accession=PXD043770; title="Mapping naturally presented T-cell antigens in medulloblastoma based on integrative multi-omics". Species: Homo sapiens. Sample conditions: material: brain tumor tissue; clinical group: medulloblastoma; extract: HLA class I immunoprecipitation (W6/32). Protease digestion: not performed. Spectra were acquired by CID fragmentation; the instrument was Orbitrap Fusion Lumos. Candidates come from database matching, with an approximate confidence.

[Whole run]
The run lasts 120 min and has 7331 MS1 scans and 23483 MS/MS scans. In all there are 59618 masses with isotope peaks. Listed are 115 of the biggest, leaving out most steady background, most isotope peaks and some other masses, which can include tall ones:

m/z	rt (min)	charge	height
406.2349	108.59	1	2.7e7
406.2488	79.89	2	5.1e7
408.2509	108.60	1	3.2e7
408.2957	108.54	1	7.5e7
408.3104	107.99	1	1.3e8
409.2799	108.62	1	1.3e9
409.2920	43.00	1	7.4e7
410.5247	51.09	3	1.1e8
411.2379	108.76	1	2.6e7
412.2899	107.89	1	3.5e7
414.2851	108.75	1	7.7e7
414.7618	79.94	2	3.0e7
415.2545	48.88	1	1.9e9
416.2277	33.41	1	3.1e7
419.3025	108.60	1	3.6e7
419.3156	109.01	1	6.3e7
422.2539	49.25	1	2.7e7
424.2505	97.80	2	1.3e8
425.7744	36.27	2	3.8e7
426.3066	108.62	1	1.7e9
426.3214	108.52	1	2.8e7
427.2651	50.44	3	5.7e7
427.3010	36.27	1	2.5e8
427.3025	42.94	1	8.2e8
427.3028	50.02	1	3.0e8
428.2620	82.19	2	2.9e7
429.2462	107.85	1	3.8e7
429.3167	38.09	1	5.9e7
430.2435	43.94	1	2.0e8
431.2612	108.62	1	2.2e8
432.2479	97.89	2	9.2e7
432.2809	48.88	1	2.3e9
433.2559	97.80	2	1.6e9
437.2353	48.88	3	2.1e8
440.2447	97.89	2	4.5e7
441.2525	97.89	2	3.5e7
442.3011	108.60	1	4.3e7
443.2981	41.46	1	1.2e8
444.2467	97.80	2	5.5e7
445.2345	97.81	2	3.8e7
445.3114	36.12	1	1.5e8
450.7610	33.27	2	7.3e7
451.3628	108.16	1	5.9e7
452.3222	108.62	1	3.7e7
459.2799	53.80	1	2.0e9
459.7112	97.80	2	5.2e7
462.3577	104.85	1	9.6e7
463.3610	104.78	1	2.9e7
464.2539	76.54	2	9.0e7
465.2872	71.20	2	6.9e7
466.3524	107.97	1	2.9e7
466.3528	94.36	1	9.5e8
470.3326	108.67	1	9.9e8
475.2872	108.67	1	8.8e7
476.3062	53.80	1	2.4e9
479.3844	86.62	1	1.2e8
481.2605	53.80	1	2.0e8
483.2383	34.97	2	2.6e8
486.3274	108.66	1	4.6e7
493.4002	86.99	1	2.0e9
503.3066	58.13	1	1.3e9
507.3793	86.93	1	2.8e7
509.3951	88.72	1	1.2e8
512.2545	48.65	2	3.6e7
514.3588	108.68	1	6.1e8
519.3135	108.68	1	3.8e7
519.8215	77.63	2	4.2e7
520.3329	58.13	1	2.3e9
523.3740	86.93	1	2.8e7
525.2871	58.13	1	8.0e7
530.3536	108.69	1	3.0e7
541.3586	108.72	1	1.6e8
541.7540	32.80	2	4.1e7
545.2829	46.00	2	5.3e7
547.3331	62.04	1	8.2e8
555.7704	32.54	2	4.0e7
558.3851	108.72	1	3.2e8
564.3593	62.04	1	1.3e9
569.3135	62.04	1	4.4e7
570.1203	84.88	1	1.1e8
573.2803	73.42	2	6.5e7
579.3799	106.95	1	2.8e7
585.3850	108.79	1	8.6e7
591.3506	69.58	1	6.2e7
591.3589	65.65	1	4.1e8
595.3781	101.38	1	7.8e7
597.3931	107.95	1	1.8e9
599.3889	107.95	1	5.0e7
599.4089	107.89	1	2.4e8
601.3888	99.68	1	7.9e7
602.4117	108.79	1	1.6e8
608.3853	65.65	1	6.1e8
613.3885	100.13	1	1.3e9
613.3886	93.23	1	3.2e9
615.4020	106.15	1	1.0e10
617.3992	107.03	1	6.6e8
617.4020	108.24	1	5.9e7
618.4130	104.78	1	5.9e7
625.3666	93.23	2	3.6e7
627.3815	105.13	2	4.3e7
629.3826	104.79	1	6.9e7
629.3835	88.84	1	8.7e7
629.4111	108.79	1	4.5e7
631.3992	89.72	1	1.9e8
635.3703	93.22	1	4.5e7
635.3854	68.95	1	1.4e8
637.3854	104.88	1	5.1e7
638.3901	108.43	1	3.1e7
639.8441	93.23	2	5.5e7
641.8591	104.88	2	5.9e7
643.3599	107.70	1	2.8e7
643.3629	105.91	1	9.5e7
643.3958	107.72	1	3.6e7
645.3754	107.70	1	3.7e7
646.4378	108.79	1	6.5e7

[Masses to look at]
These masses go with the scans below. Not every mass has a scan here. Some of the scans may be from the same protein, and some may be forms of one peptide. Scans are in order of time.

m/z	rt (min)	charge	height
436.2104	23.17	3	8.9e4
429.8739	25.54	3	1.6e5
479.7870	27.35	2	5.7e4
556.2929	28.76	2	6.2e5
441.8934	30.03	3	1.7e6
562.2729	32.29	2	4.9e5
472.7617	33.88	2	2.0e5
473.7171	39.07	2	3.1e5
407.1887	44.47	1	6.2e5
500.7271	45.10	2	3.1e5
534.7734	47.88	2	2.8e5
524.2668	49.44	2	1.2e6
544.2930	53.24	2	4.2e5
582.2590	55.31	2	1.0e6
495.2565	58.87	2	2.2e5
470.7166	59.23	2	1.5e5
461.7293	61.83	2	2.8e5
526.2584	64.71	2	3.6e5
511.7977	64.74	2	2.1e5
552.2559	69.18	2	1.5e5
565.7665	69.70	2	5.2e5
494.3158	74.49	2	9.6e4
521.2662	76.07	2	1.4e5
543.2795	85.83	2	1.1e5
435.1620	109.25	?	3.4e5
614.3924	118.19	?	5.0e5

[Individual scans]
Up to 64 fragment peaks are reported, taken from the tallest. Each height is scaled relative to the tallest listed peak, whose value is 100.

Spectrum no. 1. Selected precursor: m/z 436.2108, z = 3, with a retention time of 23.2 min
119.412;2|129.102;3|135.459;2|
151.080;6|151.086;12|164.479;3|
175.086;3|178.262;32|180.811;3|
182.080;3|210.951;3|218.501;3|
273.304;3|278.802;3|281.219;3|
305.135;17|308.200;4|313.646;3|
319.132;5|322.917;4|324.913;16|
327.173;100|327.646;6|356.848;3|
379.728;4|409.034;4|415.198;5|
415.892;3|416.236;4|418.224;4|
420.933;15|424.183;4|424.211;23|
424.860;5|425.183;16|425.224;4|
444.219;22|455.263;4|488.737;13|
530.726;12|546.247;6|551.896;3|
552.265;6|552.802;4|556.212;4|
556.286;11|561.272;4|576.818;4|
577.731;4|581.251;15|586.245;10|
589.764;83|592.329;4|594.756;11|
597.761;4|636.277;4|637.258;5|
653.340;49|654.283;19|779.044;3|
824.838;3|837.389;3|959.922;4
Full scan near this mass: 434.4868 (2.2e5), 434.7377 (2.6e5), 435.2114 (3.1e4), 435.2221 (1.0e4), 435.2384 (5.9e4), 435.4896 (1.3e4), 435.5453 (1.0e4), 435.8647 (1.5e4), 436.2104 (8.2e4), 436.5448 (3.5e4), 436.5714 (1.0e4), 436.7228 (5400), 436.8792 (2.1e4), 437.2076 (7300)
Match: KSDEGHPFRAY, confident
Protein: Reticulon-4 (RTN4, Q9NQC3)
Ions assigned:
y1	182.080
y4	556.286
y5	653.340
y5^2	327.173
y7^2	424.211
y8^2	488.737
y9^2	546.247
y10^2	589.764
b6	654.283
b6^2	327.646
y10-NH3^2	581.251
b6-H2O	636.277
b6-NH3	637.258
b6-NH3^2	319.132

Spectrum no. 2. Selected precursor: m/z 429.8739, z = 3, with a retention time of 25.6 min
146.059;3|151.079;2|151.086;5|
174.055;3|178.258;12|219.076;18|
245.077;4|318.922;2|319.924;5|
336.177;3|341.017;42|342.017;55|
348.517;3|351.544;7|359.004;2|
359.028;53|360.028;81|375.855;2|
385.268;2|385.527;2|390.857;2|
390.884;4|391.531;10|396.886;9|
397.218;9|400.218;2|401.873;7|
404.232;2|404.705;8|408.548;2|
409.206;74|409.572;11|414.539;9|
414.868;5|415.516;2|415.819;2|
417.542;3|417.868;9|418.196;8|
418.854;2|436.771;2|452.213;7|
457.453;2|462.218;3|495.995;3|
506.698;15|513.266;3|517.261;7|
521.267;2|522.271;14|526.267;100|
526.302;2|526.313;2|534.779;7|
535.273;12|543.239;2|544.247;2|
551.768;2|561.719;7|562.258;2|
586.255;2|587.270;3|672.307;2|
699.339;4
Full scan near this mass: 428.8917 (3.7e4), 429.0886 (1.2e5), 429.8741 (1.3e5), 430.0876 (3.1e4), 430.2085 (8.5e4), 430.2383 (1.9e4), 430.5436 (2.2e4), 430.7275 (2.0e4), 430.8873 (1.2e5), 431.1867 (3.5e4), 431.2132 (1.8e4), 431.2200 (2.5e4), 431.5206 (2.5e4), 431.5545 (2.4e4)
Match: unassigned

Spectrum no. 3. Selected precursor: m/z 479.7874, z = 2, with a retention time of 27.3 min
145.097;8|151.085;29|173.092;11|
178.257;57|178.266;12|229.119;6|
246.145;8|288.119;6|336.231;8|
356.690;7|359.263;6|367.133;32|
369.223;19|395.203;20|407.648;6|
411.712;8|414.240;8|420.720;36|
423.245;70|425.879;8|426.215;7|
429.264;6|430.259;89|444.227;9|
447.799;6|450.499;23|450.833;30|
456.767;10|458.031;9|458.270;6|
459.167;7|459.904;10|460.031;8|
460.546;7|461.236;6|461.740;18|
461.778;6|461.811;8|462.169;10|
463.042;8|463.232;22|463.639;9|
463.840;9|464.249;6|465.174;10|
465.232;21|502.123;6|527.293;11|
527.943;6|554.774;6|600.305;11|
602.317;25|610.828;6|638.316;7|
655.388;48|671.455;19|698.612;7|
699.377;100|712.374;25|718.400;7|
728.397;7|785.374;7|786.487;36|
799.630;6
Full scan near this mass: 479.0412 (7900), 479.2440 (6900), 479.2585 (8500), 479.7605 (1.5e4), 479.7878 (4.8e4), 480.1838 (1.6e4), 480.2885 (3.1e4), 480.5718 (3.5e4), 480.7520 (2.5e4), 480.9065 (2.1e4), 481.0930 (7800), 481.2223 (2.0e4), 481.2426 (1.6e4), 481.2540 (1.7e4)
Match: TADGRVVKL, fairly confident
Protein: Adipocyte plasma membrane-associated protein (APMAP, Q9HDC9)
Ions assigned:
y3	359.263
y6	671.455
y6^2	336.231
y7	786.487
y8^2	429.264
b2	173.092
b3	288.119
b6	600.305
b7	699.377
b8^2	414.240
a2	145.097

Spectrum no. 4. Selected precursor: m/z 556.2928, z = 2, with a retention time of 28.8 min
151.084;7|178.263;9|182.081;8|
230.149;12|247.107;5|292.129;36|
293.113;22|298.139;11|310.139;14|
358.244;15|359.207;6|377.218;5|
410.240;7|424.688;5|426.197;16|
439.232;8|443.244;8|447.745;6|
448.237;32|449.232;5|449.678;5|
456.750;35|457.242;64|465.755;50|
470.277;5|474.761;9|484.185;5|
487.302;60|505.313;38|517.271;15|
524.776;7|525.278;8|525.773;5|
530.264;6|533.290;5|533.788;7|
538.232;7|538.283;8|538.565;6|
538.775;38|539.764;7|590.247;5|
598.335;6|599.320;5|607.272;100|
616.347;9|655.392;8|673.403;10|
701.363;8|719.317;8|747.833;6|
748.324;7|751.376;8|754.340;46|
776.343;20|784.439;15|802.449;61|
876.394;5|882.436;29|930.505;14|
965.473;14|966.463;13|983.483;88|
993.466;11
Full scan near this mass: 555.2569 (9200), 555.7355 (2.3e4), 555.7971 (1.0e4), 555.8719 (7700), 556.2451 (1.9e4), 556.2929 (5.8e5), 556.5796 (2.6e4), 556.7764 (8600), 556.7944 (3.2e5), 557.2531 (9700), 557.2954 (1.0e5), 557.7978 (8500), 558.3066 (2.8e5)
Match: KTKFPAEQY, confident
Protein: Translin (TSN, Q15631)
Ions assigned:
y1	182.081
y2	310.139
y5	607.272
y6	754.340
y7	882.436
y8	983.483
b2	230.149
b3	358.244
b4	505.313
b6	673.403
b7	802.449
b8	930.505
b8^2	465.755
y2-H2O	292.129
y2-NH3	293.113
y5-NH3	590.247
y8-H2O	965.473
y8-NH3	966.463
b4-H2O	487.302
b6-H2O	655.392
b7-H2O	784.439
b8-H2O^2	456.750
b8-NH3^2	457.242
internal PAE	298.139
internal TKF-H2O	359.207
internal TKF	377.218
internal PAEQ	426.197

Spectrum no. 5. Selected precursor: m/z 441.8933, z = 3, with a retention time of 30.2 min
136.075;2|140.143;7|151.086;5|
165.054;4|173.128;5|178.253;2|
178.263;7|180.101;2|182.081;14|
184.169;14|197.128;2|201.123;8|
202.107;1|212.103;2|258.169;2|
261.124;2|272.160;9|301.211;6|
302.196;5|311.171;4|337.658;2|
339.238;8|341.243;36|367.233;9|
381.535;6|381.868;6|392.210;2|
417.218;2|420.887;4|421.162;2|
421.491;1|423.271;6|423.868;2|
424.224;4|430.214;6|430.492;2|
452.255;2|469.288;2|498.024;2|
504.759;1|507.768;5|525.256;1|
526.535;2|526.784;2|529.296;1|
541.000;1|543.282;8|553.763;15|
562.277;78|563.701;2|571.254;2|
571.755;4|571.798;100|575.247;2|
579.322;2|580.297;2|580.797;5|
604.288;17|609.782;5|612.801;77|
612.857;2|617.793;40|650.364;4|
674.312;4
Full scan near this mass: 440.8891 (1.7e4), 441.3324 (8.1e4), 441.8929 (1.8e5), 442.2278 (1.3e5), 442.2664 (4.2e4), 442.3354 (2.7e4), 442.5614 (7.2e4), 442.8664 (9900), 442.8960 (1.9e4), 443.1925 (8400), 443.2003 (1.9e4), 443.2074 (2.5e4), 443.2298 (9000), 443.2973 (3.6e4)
Match: VTDRSDARLQY, confident
Protein: Gamma-secretase subunit APH-1A (APH1A, Q96BI3)
Ions assigned:
y1	182.081
y4	579.322
y5	650.364
y8^2	504.759
y9^2	562.277
y10^2	612.801
b2	201.123
b6	674.312
b6^2	337.658
b9^2	507.768
b10^2	571.798
y9-NH3^2	553.763
y10-NH3^2	604.288
a2	173.128
internal ARLQ	469.288
immonium Y	136.075

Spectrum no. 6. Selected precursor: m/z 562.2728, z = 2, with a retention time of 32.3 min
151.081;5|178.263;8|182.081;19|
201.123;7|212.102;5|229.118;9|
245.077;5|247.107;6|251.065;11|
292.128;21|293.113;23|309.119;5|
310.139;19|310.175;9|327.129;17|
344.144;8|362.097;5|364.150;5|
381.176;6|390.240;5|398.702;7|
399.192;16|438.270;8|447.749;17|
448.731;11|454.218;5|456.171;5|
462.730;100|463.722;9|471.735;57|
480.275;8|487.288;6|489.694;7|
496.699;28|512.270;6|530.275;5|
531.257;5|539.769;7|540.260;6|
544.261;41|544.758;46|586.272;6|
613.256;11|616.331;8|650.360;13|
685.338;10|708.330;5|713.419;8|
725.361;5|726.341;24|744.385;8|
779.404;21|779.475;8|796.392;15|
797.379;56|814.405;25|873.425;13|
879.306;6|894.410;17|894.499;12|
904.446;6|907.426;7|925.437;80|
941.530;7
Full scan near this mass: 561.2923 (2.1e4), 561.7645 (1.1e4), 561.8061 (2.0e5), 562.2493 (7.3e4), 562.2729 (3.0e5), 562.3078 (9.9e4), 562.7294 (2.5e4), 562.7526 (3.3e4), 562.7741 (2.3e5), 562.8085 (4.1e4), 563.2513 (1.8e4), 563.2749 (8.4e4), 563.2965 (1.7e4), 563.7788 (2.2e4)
Match: QTDERLAQY, confident
Protein: WD repeat and FYVE domain-containing protein 3 (WDFY3, Q8IZQ1)
Ions assigned:
y1	182.081
y2	310.139
y3	381.176
y5	650.360
y6	779.404
b7	814.405
b8^2	471.735
y2-H2O	292.128
y2-NH3	293.113
y3-NH3	364.150
b2-H2O	212.102
b3-H2O	327.129
b4-H2O	456.171
b5-NH3	613.256
b6-H2O	725.361
b6-NH3	726.341
b7-H2O	796.392
b7-NH3	797.379
b7-H2O^2	398.702
b7-NH3^2	399.192
b8-NH3	925.437
b8-H2O^2	462.730
internal DE	245.077
Probable second peptide in the scan: VEDELVKKY/2 at m/z 561.81, with b2 229.118, y2 310.175, b3 344.144, y3 438.270, b5 586.272, b6 685.338, y7 894.499, b8 941.530

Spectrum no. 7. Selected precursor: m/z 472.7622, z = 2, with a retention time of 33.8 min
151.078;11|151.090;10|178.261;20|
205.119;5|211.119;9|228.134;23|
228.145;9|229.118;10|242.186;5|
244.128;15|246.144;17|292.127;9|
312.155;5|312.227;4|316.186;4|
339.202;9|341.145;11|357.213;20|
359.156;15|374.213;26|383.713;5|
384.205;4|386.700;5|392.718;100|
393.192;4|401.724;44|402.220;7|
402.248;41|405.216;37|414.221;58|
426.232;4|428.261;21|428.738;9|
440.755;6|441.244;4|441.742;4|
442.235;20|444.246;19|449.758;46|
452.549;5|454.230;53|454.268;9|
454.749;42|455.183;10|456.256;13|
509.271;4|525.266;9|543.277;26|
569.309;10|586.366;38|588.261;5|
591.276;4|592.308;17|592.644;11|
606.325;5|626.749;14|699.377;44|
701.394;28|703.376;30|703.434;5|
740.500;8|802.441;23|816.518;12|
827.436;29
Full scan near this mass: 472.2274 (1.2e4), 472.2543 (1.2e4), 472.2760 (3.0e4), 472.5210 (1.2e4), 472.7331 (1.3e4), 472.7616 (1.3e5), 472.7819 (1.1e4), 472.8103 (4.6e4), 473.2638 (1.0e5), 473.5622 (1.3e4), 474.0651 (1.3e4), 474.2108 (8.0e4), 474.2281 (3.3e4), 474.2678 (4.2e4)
Match: AATDIARQV, confident
Protein: Septin-6 (SEPTIN6, Q14141)
Ions assigned:
y2	246.144
y3	402.248
y5	586.366
y6	701.394
y7	802.441
y7^2	401.724
b3	244.128
b4	359.156
b6	543.277
b7	699.377
b8	827.436
b8^2	414.221
y2-H2O	228.134
y2-NH3	229.118
y4-NH3	456.256
y7-H2O^2	392.718
b4-H2O	341.145
b5-H2O	454.230
b6-H2O	525.266
b8-H2O^2	405.216
internal AR	228.145

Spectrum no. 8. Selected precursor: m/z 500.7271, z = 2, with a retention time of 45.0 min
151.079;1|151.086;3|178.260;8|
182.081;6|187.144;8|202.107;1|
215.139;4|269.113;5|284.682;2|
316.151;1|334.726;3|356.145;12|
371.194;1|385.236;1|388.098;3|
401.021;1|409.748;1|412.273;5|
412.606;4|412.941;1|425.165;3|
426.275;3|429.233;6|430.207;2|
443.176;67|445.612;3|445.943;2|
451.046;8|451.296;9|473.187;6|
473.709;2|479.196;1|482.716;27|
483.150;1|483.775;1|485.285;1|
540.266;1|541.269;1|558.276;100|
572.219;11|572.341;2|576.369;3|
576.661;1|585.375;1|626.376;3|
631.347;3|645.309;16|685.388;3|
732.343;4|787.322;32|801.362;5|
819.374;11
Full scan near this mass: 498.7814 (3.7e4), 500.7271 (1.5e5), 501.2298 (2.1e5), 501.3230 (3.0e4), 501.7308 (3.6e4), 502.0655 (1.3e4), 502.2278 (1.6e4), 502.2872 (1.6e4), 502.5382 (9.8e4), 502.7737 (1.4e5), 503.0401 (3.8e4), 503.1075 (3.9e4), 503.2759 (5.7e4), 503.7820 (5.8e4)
Match: LSDLESSSY, confident
Protein: Nuclear factor 1 A-type (NFIA, Q12857)
Ions assigned:
y1	182.081
y2	269.113
y3	356.145
y4	443.176
y5	572.219
b3	316.151
b4	429.233
b5	558.276
b6	645.309
b7	732.343
b8	819.374
y4-H2O	425.165
b5-H2O	540.266
b8-H2O	801.362

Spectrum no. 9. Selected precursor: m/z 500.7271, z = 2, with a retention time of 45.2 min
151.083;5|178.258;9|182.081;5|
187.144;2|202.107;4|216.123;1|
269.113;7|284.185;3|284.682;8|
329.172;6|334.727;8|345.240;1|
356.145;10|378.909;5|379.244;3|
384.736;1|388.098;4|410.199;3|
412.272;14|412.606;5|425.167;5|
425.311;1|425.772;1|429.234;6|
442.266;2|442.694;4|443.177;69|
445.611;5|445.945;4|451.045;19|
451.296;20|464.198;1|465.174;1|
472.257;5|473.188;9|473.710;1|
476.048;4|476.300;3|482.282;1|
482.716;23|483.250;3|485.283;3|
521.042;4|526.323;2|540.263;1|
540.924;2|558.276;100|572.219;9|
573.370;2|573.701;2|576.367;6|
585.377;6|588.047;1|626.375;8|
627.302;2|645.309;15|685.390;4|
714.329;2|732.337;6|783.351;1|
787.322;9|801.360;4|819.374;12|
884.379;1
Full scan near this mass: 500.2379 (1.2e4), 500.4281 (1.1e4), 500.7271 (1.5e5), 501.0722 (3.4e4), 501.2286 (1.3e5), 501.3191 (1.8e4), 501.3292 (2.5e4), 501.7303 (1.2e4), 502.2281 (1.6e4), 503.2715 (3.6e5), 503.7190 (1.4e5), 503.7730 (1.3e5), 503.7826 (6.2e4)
Same precursor as scan 8 and at about the same time. Recurring here: scan 8's b6, b7, b8, y1, y2, y3, y4 and y5.
Match: LSDLESSSY, confident
Protein: Nuclear factor 1 A-type (NFIA, Q12857)
Ions assigned:
y1	182.081
y2	269.113
y3	356.145
y4	443.177
y5	572.219
b4	429.234
b5	558.276
b6	645.309
b7	732.337
b8	819.374
y4-H2O	425.167
b5-H2O	540.263
b6-H2O	627.302
b7-H2O	714.329
b8-H2O	801.360

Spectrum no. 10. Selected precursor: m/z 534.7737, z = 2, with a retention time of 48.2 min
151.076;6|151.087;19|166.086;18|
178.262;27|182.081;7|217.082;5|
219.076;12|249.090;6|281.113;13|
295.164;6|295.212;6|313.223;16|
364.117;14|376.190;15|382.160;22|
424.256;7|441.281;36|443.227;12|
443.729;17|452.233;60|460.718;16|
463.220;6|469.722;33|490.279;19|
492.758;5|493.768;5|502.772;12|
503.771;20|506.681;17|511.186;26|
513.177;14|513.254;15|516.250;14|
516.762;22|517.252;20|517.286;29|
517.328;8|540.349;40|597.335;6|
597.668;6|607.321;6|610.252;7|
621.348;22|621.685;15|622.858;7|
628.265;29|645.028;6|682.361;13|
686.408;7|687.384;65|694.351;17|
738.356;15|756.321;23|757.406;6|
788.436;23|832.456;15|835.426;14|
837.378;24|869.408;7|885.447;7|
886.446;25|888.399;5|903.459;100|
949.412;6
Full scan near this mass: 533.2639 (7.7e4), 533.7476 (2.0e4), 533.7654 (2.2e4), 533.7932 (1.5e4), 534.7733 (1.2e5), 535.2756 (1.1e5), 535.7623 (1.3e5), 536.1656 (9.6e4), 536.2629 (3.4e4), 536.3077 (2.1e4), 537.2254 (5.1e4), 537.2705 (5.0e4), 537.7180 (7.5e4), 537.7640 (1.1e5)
Match: KALQVM[+15.9949]TDF, confident
Protein: AP-1 complex subunit beta-1 (AP1B1, Q10567)
Ions assigned:
y1	166.086
y2	281.113
y3	382.160
y5	628.265
y6	756.321
y7	869.408
b3	313.223
b4	441.281
b5	540.349
b6	687.384
b7	788.436
b8	903.459
b8^2	452.233
y4-H2O	511.186
y5-H2O	610.252
b3-H2O	295.212
b4-NH3	424.256
b8-H2O	885.447
b8-H2O^2	443.227
parent-CH4SO^2	502.772
internal TD	217.082
internal M[+15.9949]T	249.090
internal M[+15.9949]TD	364.117

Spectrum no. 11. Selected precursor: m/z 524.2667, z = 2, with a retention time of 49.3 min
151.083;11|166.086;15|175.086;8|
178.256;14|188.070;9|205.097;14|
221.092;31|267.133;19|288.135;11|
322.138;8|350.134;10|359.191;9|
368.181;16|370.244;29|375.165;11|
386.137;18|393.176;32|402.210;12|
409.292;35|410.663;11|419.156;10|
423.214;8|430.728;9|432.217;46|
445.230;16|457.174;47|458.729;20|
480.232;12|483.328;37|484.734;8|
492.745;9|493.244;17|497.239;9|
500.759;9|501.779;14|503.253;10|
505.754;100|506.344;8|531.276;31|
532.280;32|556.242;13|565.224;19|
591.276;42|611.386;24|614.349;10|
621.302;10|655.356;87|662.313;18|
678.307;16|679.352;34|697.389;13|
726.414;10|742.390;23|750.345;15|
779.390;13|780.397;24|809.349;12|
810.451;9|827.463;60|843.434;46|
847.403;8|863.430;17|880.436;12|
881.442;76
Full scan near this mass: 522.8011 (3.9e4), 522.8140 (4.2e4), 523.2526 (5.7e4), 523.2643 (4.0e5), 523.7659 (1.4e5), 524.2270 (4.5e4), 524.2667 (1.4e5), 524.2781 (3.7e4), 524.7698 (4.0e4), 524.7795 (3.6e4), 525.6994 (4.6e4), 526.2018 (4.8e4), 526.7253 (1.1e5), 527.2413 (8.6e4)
Match: GTFSPPKQW, confident
Protein: Dapper homolog 1 (DACT1, Q9NYF0)
Ions assigned:
y1	205.097
y5	655.356
y6	742.390
y7^2	445.230
b4	393.176
b8	843.434
b3-H2O	288.135
b4-H2O	375.165
Probable second peptide in the scan: KSSEVFTTF/2 at m/z 523.26, with y1 166.086, y2 267.133, y3 368.181, b5 531.276, b7 779.390, b8 880.436

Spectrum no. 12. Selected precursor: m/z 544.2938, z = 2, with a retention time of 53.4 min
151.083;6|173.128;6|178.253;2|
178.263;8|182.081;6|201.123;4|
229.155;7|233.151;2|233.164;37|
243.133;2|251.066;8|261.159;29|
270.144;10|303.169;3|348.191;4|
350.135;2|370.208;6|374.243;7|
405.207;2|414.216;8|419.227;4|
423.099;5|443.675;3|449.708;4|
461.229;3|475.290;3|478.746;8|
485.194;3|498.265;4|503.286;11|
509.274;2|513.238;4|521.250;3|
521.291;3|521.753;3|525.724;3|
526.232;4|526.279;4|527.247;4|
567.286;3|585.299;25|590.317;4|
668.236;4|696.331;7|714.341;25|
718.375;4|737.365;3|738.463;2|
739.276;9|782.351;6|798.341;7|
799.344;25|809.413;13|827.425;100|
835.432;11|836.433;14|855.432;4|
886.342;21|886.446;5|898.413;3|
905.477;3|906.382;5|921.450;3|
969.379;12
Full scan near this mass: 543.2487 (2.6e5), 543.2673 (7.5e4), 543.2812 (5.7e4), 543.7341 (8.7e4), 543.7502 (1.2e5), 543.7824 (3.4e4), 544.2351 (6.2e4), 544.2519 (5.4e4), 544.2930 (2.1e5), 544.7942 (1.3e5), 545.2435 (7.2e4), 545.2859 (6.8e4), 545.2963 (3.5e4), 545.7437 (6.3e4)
Match: FILESQHTL, confident
Protein: WD repeat and FYVE domain-containing protein 3 (WDFY3, Q8IZQ1)
Ions assigned:
y2	233.151
y3	370.208
y4	498.265
y5	585.299
y6	714.341
y7	827.425
y7^2	414.216
b2	261.159
b3	374.243
b4	503.286
b5	590.317
b6	718.375
b7	855.432
b8^2	478.746
y5-H2O	567.286
y6-H2O	696.331
y7-H2O	809.413
y7-H2O^2	405.207
a2	233.164
a4	475.290
internal LE	243.133

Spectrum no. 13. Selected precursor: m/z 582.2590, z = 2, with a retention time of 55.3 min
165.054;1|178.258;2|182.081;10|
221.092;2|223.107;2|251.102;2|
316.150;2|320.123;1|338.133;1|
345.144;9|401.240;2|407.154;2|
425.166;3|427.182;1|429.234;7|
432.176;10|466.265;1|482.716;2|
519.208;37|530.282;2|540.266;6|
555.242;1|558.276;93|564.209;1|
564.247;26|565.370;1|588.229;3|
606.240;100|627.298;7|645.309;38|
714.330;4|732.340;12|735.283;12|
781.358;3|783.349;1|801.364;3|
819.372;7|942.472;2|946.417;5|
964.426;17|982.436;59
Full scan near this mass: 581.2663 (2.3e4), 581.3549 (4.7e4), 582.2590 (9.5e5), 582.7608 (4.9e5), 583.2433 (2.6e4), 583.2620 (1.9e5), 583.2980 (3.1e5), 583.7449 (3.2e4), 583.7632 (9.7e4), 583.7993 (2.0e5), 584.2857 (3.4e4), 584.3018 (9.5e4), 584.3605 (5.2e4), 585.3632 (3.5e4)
Relative to scan 8, the neutral mass is about 163.06 Da heavier. Recurring here: that scan's b3, b4, b5, b6, b7, b8 and y1. Moved by the same mass: scan 8's y2 to 432.176 (y3 here), y3 to 519.208 (y4 here), y4 to 606.240 (y5 here), y5 to 735.283 (y6 here).
Match: LSDLESSSYY, confident
Protein: Nuclear factor 1 A-type (NFIA, Q12857)
Ions assigned:
y1	182.081
y2	345.144
y3	432.176
y4	519.208
y5	606.240
y6	735.283
b3	316.150
b4	429.234
b5	558.276
b6	645.309
b7	732.340
b8	819.372
b9	982.436
y5-H2O	588.229
b5-H2O	540.266
b6-H2O	627.298
b7-H2O	714.330
b8-H2O	801.364
b9-H2O	964.426
a4	401.240
a5	530.282
internal SY-CO	223.107
internal SY	251.102
internal SSY-H2O	320.123
internal SSY	338.133
internal SSSY	425.166

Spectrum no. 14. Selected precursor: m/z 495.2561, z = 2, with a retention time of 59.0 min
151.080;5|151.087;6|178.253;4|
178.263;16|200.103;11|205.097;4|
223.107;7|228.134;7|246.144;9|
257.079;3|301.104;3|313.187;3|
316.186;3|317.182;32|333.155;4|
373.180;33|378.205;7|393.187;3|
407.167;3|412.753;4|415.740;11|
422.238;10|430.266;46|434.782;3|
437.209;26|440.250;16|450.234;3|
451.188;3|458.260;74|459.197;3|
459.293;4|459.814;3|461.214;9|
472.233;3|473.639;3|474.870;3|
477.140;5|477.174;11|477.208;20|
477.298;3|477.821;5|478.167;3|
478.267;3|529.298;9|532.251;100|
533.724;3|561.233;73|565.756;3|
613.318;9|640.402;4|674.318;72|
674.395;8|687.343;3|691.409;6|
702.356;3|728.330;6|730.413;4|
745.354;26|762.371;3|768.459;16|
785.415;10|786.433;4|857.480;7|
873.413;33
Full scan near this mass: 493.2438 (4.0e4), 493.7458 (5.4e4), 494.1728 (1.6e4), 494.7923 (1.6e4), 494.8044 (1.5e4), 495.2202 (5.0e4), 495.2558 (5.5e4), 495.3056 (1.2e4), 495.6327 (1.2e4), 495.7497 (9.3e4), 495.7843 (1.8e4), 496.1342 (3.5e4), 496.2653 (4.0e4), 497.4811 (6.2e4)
Match: STVGLAQQW, confident
Protein: Spectrin alpha chain, non-erythrocytic 1 (SPTAN1, Q13813)
Ions assigned:
y1	205.097
y2	333.155
y3	461.214
y4	532.251
y6	702.356
b5	458.260
b6	529.298
b8	785.415
b5-H2O	440.250
internal LAQ	313.187
Probable second peptide in the scan: AM[+15.9949]NDILAQV/2 at m/z 495.75, with y2 246.144, y3 317.182, y4 430.266, b5 561.233, b6 674.318, b7 745.354, b8 873.413

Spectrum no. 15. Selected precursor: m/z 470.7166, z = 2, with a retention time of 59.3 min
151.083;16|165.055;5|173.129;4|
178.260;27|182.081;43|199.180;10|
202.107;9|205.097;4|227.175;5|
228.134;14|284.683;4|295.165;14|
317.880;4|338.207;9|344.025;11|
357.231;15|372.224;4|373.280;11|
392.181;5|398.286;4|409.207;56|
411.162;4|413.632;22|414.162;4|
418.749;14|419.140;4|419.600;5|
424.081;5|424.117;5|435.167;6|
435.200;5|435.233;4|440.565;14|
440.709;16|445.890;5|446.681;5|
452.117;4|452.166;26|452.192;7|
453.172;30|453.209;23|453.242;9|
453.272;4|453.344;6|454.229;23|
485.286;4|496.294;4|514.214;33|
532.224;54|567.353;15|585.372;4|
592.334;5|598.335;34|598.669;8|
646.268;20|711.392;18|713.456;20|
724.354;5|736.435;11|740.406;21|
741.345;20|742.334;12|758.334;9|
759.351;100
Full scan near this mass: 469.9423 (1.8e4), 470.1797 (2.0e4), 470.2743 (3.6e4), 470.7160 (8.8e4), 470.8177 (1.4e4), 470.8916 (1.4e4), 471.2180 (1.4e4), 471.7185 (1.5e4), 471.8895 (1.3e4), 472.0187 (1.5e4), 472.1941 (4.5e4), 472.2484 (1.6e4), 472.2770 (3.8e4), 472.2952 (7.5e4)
Match: DTDSINLY, confident
Protein: Exportin-1 (XPO1, O14980)
Ions assigned:
y1	182.081
y2	295.165
y3	409.207
y6	724.354
b4	419.140
b5	532.224
b6	646.268
b7	759.351
y3-NH3	392.181
b5-H2O	514.214
b7-H2O	741.345

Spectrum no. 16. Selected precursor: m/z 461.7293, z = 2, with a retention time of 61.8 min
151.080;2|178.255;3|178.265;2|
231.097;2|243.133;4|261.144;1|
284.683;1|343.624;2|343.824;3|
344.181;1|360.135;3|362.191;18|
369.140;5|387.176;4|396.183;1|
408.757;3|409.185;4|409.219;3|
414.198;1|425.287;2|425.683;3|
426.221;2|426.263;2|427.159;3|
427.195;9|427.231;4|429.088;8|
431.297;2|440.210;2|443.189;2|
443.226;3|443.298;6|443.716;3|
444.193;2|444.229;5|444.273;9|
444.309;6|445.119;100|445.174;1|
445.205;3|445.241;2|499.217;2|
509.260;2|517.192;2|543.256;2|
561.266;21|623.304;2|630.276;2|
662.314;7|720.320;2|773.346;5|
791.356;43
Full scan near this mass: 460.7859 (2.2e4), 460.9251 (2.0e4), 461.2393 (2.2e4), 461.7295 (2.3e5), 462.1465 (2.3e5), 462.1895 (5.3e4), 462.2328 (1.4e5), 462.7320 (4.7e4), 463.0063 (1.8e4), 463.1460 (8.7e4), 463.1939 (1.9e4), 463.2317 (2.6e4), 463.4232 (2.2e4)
Match: IADGGFTEL, confident
Protein: Chromodomain-helicase-DNA-binding protein 4 (CHD4, Q14839) (or a close relative)
Ions assigned:
y2	261.144
y3	362.191
y4	509.260
y6	623.304
b5	414.198
b6	561.266
b7	662.314
b8	791.356
y2-H2O	243.133
y3-H2O	344.181
y7-H2O	720.320
b5-H2O	396.183
b6-H2O	543.256
b8-H2O	773.346

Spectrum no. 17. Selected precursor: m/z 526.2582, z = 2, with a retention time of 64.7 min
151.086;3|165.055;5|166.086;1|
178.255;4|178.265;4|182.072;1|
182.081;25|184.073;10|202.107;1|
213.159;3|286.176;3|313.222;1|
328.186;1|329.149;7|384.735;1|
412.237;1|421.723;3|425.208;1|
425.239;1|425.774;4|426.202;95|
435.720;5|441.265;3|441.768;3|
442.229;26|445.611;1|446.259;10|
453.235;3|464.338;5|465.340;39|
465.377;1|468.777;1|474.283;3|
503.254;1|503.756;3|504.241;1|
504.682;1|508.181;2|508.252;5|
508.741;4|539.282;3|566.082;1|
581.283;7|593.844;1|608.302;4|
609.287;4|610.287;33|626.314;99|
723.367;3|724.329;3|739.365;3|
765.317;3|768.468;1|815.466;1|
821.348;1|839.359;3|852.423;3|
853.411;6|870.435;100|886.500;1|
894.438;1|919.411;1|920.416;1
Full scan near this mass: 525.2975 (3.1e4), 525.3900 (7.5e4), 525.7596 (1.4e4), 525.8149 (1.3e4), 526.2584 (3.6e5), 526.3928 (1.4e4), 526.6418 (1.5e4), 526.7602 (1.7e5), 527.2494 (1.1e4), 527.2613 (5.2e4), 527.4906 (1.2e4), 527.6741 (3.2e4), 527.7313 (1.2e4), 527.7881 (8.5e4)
Match: VLDNPSPFY, confident
Protein: Histone chaperone ASF1A (ASF1A, Q9Y294)
Ions assigned:
y1	182.081
y2	329.149
y3	426.202
y5	610.287
y6	724.329
y7	839.359
b2	213.159
b3	328.186
b4	442.229
b5	539.282
b6	626.314
b7	723.367
b8	870.435
y7-H2O	821.348
b6-H2O	608.302
b6-NH3	609.287
b8-H2O	852.423
b8-NH3	853.411

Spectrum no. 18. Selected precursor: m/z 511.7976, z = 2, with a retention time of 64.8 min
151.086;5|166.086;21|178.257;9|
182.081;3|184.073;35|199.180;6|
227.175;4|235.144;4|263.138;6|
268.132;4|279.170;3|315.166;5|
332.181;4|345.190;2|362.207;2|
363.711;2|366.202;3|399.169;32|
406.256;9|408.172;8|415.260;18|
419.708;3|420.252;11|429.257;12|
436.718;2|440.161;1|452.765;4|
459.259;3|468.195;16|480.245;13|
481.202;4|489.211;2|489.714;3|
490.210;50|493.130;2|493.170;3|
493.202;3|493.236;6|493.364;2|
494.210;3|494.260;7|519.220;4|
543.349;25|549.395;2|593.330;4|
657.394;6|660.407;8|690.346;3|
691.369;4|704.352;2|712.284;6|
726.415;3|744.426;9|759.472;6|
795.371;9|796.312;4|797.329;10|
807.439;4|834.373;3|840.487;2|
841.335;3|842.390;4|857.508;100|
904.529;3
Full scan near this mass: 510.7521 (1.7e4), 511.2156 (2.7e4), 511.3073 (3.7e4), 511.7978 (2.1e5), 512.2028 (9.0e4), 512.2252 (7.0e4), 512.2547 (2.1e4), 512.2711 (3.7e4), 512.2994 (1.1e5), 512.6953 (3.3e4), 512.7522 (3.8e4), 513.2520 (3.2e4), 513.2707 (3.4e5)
Match: KSTLINSLF, confident
Protein: Septin-7 (SEPTIN7, Q16181) (or a close relative)
Ions assigned:
y1	166.086
y2	279.170
y3	366.202
y4	480.245
y5	593.330
b5	543.349
b6	657.394
b7	744.426
b8	857.508
b8^2	429.257
b7-H2O	726.415
b7-H2O^2	363.711
b8-NH3	840.487
b8-H2O^2	420.252
internal INS	315.166
Probable second peptide in the scan: YVVPFVAKV/2 at m/z 511.31, with b2 263.138, b3 362.207, b4 459.259, y6 660.407, y7 759.472, b8 904.529

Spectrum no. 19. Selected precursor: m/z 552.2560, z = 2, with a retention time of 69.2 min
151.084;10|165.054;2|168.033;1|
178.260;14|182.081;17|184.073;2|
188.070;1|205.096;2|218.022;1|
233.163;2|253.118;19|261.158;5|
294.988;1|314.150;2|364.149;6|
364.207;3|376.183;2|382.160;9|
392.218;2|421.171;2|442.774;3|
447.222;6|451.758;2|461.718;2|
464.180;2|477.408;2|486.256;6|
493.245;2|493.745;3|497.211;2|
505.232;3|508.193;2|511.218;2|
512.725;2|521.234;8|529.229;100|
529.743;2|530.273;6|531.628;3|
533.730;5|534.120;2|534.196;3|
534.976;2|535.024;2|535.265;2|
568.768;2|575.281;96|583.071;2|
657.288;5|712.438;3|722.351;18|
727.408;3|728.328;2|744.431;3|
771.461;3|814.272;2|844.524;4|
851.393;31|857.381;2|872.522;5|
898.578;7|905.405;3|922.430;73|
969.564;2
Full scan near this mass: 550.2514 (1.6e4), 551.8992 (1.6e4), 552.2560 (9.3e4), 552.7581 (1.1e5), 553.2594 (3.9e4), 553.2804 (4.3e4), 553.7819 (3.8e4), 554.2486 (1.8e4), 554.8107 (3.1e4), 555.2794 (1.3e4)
Match: FIDAQFEAY, confident
Protein: Septin-6 (SEPTIN6, Q14141)
Ions assigned:
y1	182.081
y2	253.118
y3	382.160
y4	529.229
y5	657.288
y6	728.328
b2	261.158
b3	376.183
b4	447.222
b5	575.281
b6	722.351
b7	851.393
b8	922.430
y3-H2O	364.149
y4-H2O	511.218
b8-NH3	905.405
a2	233.163

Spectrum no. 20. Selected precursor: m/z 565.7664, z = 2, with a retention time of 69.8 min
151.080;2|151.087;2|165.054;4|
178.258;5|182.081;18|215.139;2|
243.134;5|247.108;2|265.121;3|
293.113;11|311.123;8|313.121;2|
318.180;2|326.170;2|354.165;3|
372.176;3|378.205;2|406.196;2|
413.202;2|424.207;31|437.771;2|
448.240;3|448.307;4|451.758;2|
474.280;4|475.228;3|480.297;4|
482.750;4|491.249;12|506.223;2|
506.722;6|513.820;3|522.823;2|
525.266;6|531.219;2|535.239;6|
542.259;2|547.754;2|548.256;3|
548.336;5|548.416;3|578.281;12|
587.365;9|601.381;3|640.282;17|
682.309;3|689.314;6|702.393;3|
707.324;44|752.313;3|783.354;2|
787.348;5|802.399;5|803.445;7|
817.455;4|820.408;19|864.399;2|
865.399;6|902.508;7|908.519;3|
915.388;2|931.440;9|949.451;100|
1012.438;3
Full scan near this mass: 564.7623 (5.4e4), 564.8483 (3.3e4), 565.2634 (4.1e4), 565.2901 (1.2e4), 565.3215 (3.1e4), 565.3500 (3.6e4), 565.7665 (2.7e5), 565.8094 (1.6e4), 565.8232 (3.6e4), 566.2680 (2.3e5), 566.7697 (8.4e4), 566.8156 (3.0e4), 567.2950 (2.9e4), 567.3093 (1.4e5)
Match: LTEFSELEY, confident
Protein: Reticulon-4 (RTN4, Q9NQC3)
Ions assigned:
y1	182.081
y2	311.123
y3	424.207
y5	640.282
y6	787.348
b2	215.139
b4	491.249
b5	578.281
b6	707.324
b7	820.408
b8	949.451
y2-H2O	293.113
y3-H2O	406.196
y4-H2O	535.239
b3-H2O	326.170
b6-H2O	689.314
b7-H2O	802.399
b8-H2O	931.440
internal EL	243.134
internal ELE-H2O	354.165
internal ELE	372.176

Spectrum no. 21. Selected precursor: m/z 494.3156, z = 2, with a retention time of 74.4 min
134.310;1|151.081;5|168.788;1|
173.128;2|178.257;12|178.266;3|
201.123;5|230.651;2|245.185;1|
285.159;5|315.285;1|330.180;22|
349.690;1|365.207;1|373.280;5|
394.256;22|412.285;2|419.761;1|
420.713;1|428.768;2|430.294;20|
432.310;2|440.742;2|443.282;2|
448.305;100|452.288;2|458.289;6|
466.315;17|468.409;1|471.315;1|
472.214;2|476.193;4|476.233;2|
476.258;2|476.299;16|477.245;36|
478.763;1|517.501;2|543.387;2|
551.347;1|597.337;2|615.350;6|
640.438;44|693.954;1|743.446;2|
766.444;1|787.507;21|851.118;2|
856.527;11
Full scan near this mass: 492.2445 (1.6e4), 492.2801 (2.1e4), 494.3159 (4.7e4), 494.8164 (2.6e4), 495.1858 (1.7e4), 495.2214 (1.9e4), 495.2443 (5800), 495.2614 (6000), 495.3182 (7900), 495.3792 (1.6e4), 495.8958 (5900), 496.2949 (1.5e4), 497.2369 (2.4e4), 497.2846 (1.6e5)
Match: VTFPGIKLI, confident
Protein: Large neutral amino acids transporter small subunit 4 (SLC43A2, Q8N370)
Ions assigned:
y2	245.185
y3	373.280
y5	543.387
y6	640.438
y7	787.507
y7^2	394.256
b2	201.123
b6	615.350
b7	743.446
b8	856.527
b8^2	428.768
b3-H2O	330.180
b6-H2O	597.337
b8-H2O^2	419.761
a2	173.128

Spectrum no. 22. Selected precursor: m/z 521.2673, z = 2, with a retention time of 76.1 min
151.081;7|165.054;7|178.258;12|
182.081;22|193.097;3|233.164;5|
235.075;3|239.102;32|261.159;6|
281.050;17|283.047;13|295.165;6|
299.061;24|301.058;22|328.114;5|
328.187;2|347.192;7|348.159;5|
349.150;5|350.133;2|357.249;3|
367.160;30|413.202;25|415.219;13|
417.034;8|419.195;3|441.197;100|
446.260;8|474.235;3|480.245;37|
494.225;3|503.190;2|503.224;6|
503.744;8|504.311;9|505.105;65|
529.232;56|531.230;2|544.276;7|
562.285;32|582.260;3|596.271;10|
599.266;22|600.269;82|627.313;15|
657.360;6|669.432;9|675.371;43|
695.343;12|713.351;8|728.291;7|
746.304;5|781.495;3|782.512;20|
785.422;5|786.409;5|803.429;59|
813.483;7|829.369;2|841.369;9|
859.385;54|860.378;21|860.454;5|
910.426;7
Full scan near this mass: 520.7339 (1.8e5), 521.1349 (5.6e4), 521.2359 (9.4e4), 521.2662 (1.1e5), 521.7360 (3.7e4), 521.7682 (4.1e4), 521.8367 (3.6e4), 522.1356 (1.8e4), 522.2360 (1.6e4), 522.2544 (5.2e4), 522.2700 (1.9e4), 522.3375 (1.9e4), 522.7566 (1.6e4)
Match: VLDSFLQGY, fairly confident
Protein: Kinesin-like protein KIF18B (KIF18B, Q86Y91)
Ions assigned:
y1	182.081
y2	239.102
y3	367.160
y4	480.245
y5	627.313
y7	829.369
b3	328.187
b4	415.219
b5	562.285
b6	675.371
b7	803.429
b8	860.454
y3-H2O	349.150
y3-NH3	350.133
b5-H2O	544.276
b6-H2O	657.360
b7-H2O	785.422
b7-NH3	786.409

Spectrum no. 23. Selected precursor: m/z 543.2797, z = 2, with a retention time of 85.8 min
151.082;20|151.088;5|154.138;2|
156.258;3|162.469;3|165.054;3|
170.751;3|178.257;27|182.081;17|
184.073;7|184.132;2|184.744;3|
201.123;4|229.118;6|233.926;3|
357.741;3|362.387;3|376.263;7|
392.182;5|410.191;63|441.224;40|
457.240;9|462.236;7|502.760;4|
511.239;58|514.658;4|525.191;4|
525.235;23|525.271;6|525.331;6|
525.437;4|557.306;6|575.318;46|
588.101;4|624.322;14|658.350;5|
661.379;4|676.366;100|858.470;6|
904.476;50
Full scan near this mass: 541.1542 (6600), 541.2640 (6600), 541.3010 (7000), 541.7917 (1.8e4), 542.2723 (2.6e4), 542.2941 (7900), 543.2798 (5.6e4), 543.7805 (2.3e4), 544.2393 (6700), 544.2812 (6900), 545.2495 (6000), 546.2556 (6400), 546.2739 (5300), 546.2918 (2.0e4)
Match: NSLFLTDLY, fairly confident
Protein: Septin-7 (SEPTIN7, Q16181) (or a close relative)
Ions assigned:
y1	182.081
y3	410.191
y4	511.239
y5	624.322
b4	462.236
b5	575.318
b6	676.366
b8	904.476
y3-H2O	392.182
b2-H2O	184.073
b5-H2O	557.306
b6-H2O	658.350
internal SL	201.123
internal DL	229.118

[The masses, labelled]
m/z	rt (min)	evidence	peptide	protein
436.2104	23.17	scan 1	KSDEGHPFRAY	RTN4
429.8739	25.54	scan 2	unlabelled	-
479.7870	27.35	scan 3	TADGRVVKL	APMAP
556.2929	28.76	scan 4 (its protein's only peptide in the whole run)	KTKFPAEQY	TSN (rests on one peptide)
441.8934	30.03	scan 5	VTDRSDARLQY	APH1A
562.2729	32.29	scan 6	QTDERLAQY	WDFY3
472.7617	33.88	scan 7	AATDIARQV	SEPTIN6
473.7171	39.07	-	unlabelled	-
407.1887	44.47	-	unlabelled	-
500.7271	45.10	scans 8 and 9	LSDLESSSY	NFIA
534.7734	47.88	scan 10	KALQVM[+15.9949]TDF	AP1B1
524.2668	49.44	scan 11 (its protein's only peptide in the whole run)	GTFSPPKQW	DACT1 (rests on one peptide)
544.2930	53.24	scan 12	FILESQHTL	WDFY3
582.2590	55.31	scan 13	LSDLESSSYY	NFIA
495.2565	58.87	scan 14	STVGLAQQW	SPTAN1
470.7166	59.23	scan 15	DTDSINLY	XPO1
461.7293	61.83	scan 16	IADGGFTEL	CHD4 (or a close relative)
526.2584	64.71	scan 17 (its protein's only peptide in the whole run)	VLDNPSPFY	ASF1A (rests on one peptide)
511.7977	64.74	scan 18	KSTLINSLF	SEPTIN7 (or a close relative)
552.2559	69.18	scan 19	FIDAQFEAY	SEPTIN6
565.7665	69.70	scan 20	LTEFSELEY	RTN4
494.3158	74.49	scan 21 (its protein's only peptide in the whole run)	VTFPGIKLI	SLC43A2 (rests on one peptide)
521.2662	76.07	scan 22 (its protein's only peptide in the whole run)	VLDSFLQGY	KIF18B (rests on one peptide)
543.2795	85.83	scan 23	NSLFLTDLY	SEPTIN7 (or a close relative)
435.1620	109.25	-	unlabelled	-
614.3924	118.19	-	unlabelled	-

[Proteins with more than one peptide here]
- Scans 1 and 20: 2 peptides of Reticulon-4 (RTN4, Q9NQC3). These scans cover residues 289-297 and 1066-1076 of its 1192 residues.
- Scans 6 and 12: 2 peptides of WD repeat and FYVE domain-containing protein 3 (WDFY3, Q8IZQ1). These scans cover residues 419-427 and 2759-2767 of its 3526 residues.
- Scans 7 and 19: 2 peptides of Septin-6 (SEPTIN6, Q14141). These scans cover residues 2-10 and 121-129 of its 434 residues.
- Scans 8, 9 and 13: 2 peptides of Nuclear factor 1 A-type (NFIA, Q12857). These scans cover residues 246-255 of its 509 residues.
- Scans 18 and 23: 2 peptides of Septin-7 (SEPTIN7, Q16181). These scans cover residues 63-76 of its 437 residues. Each could also come from a close relative.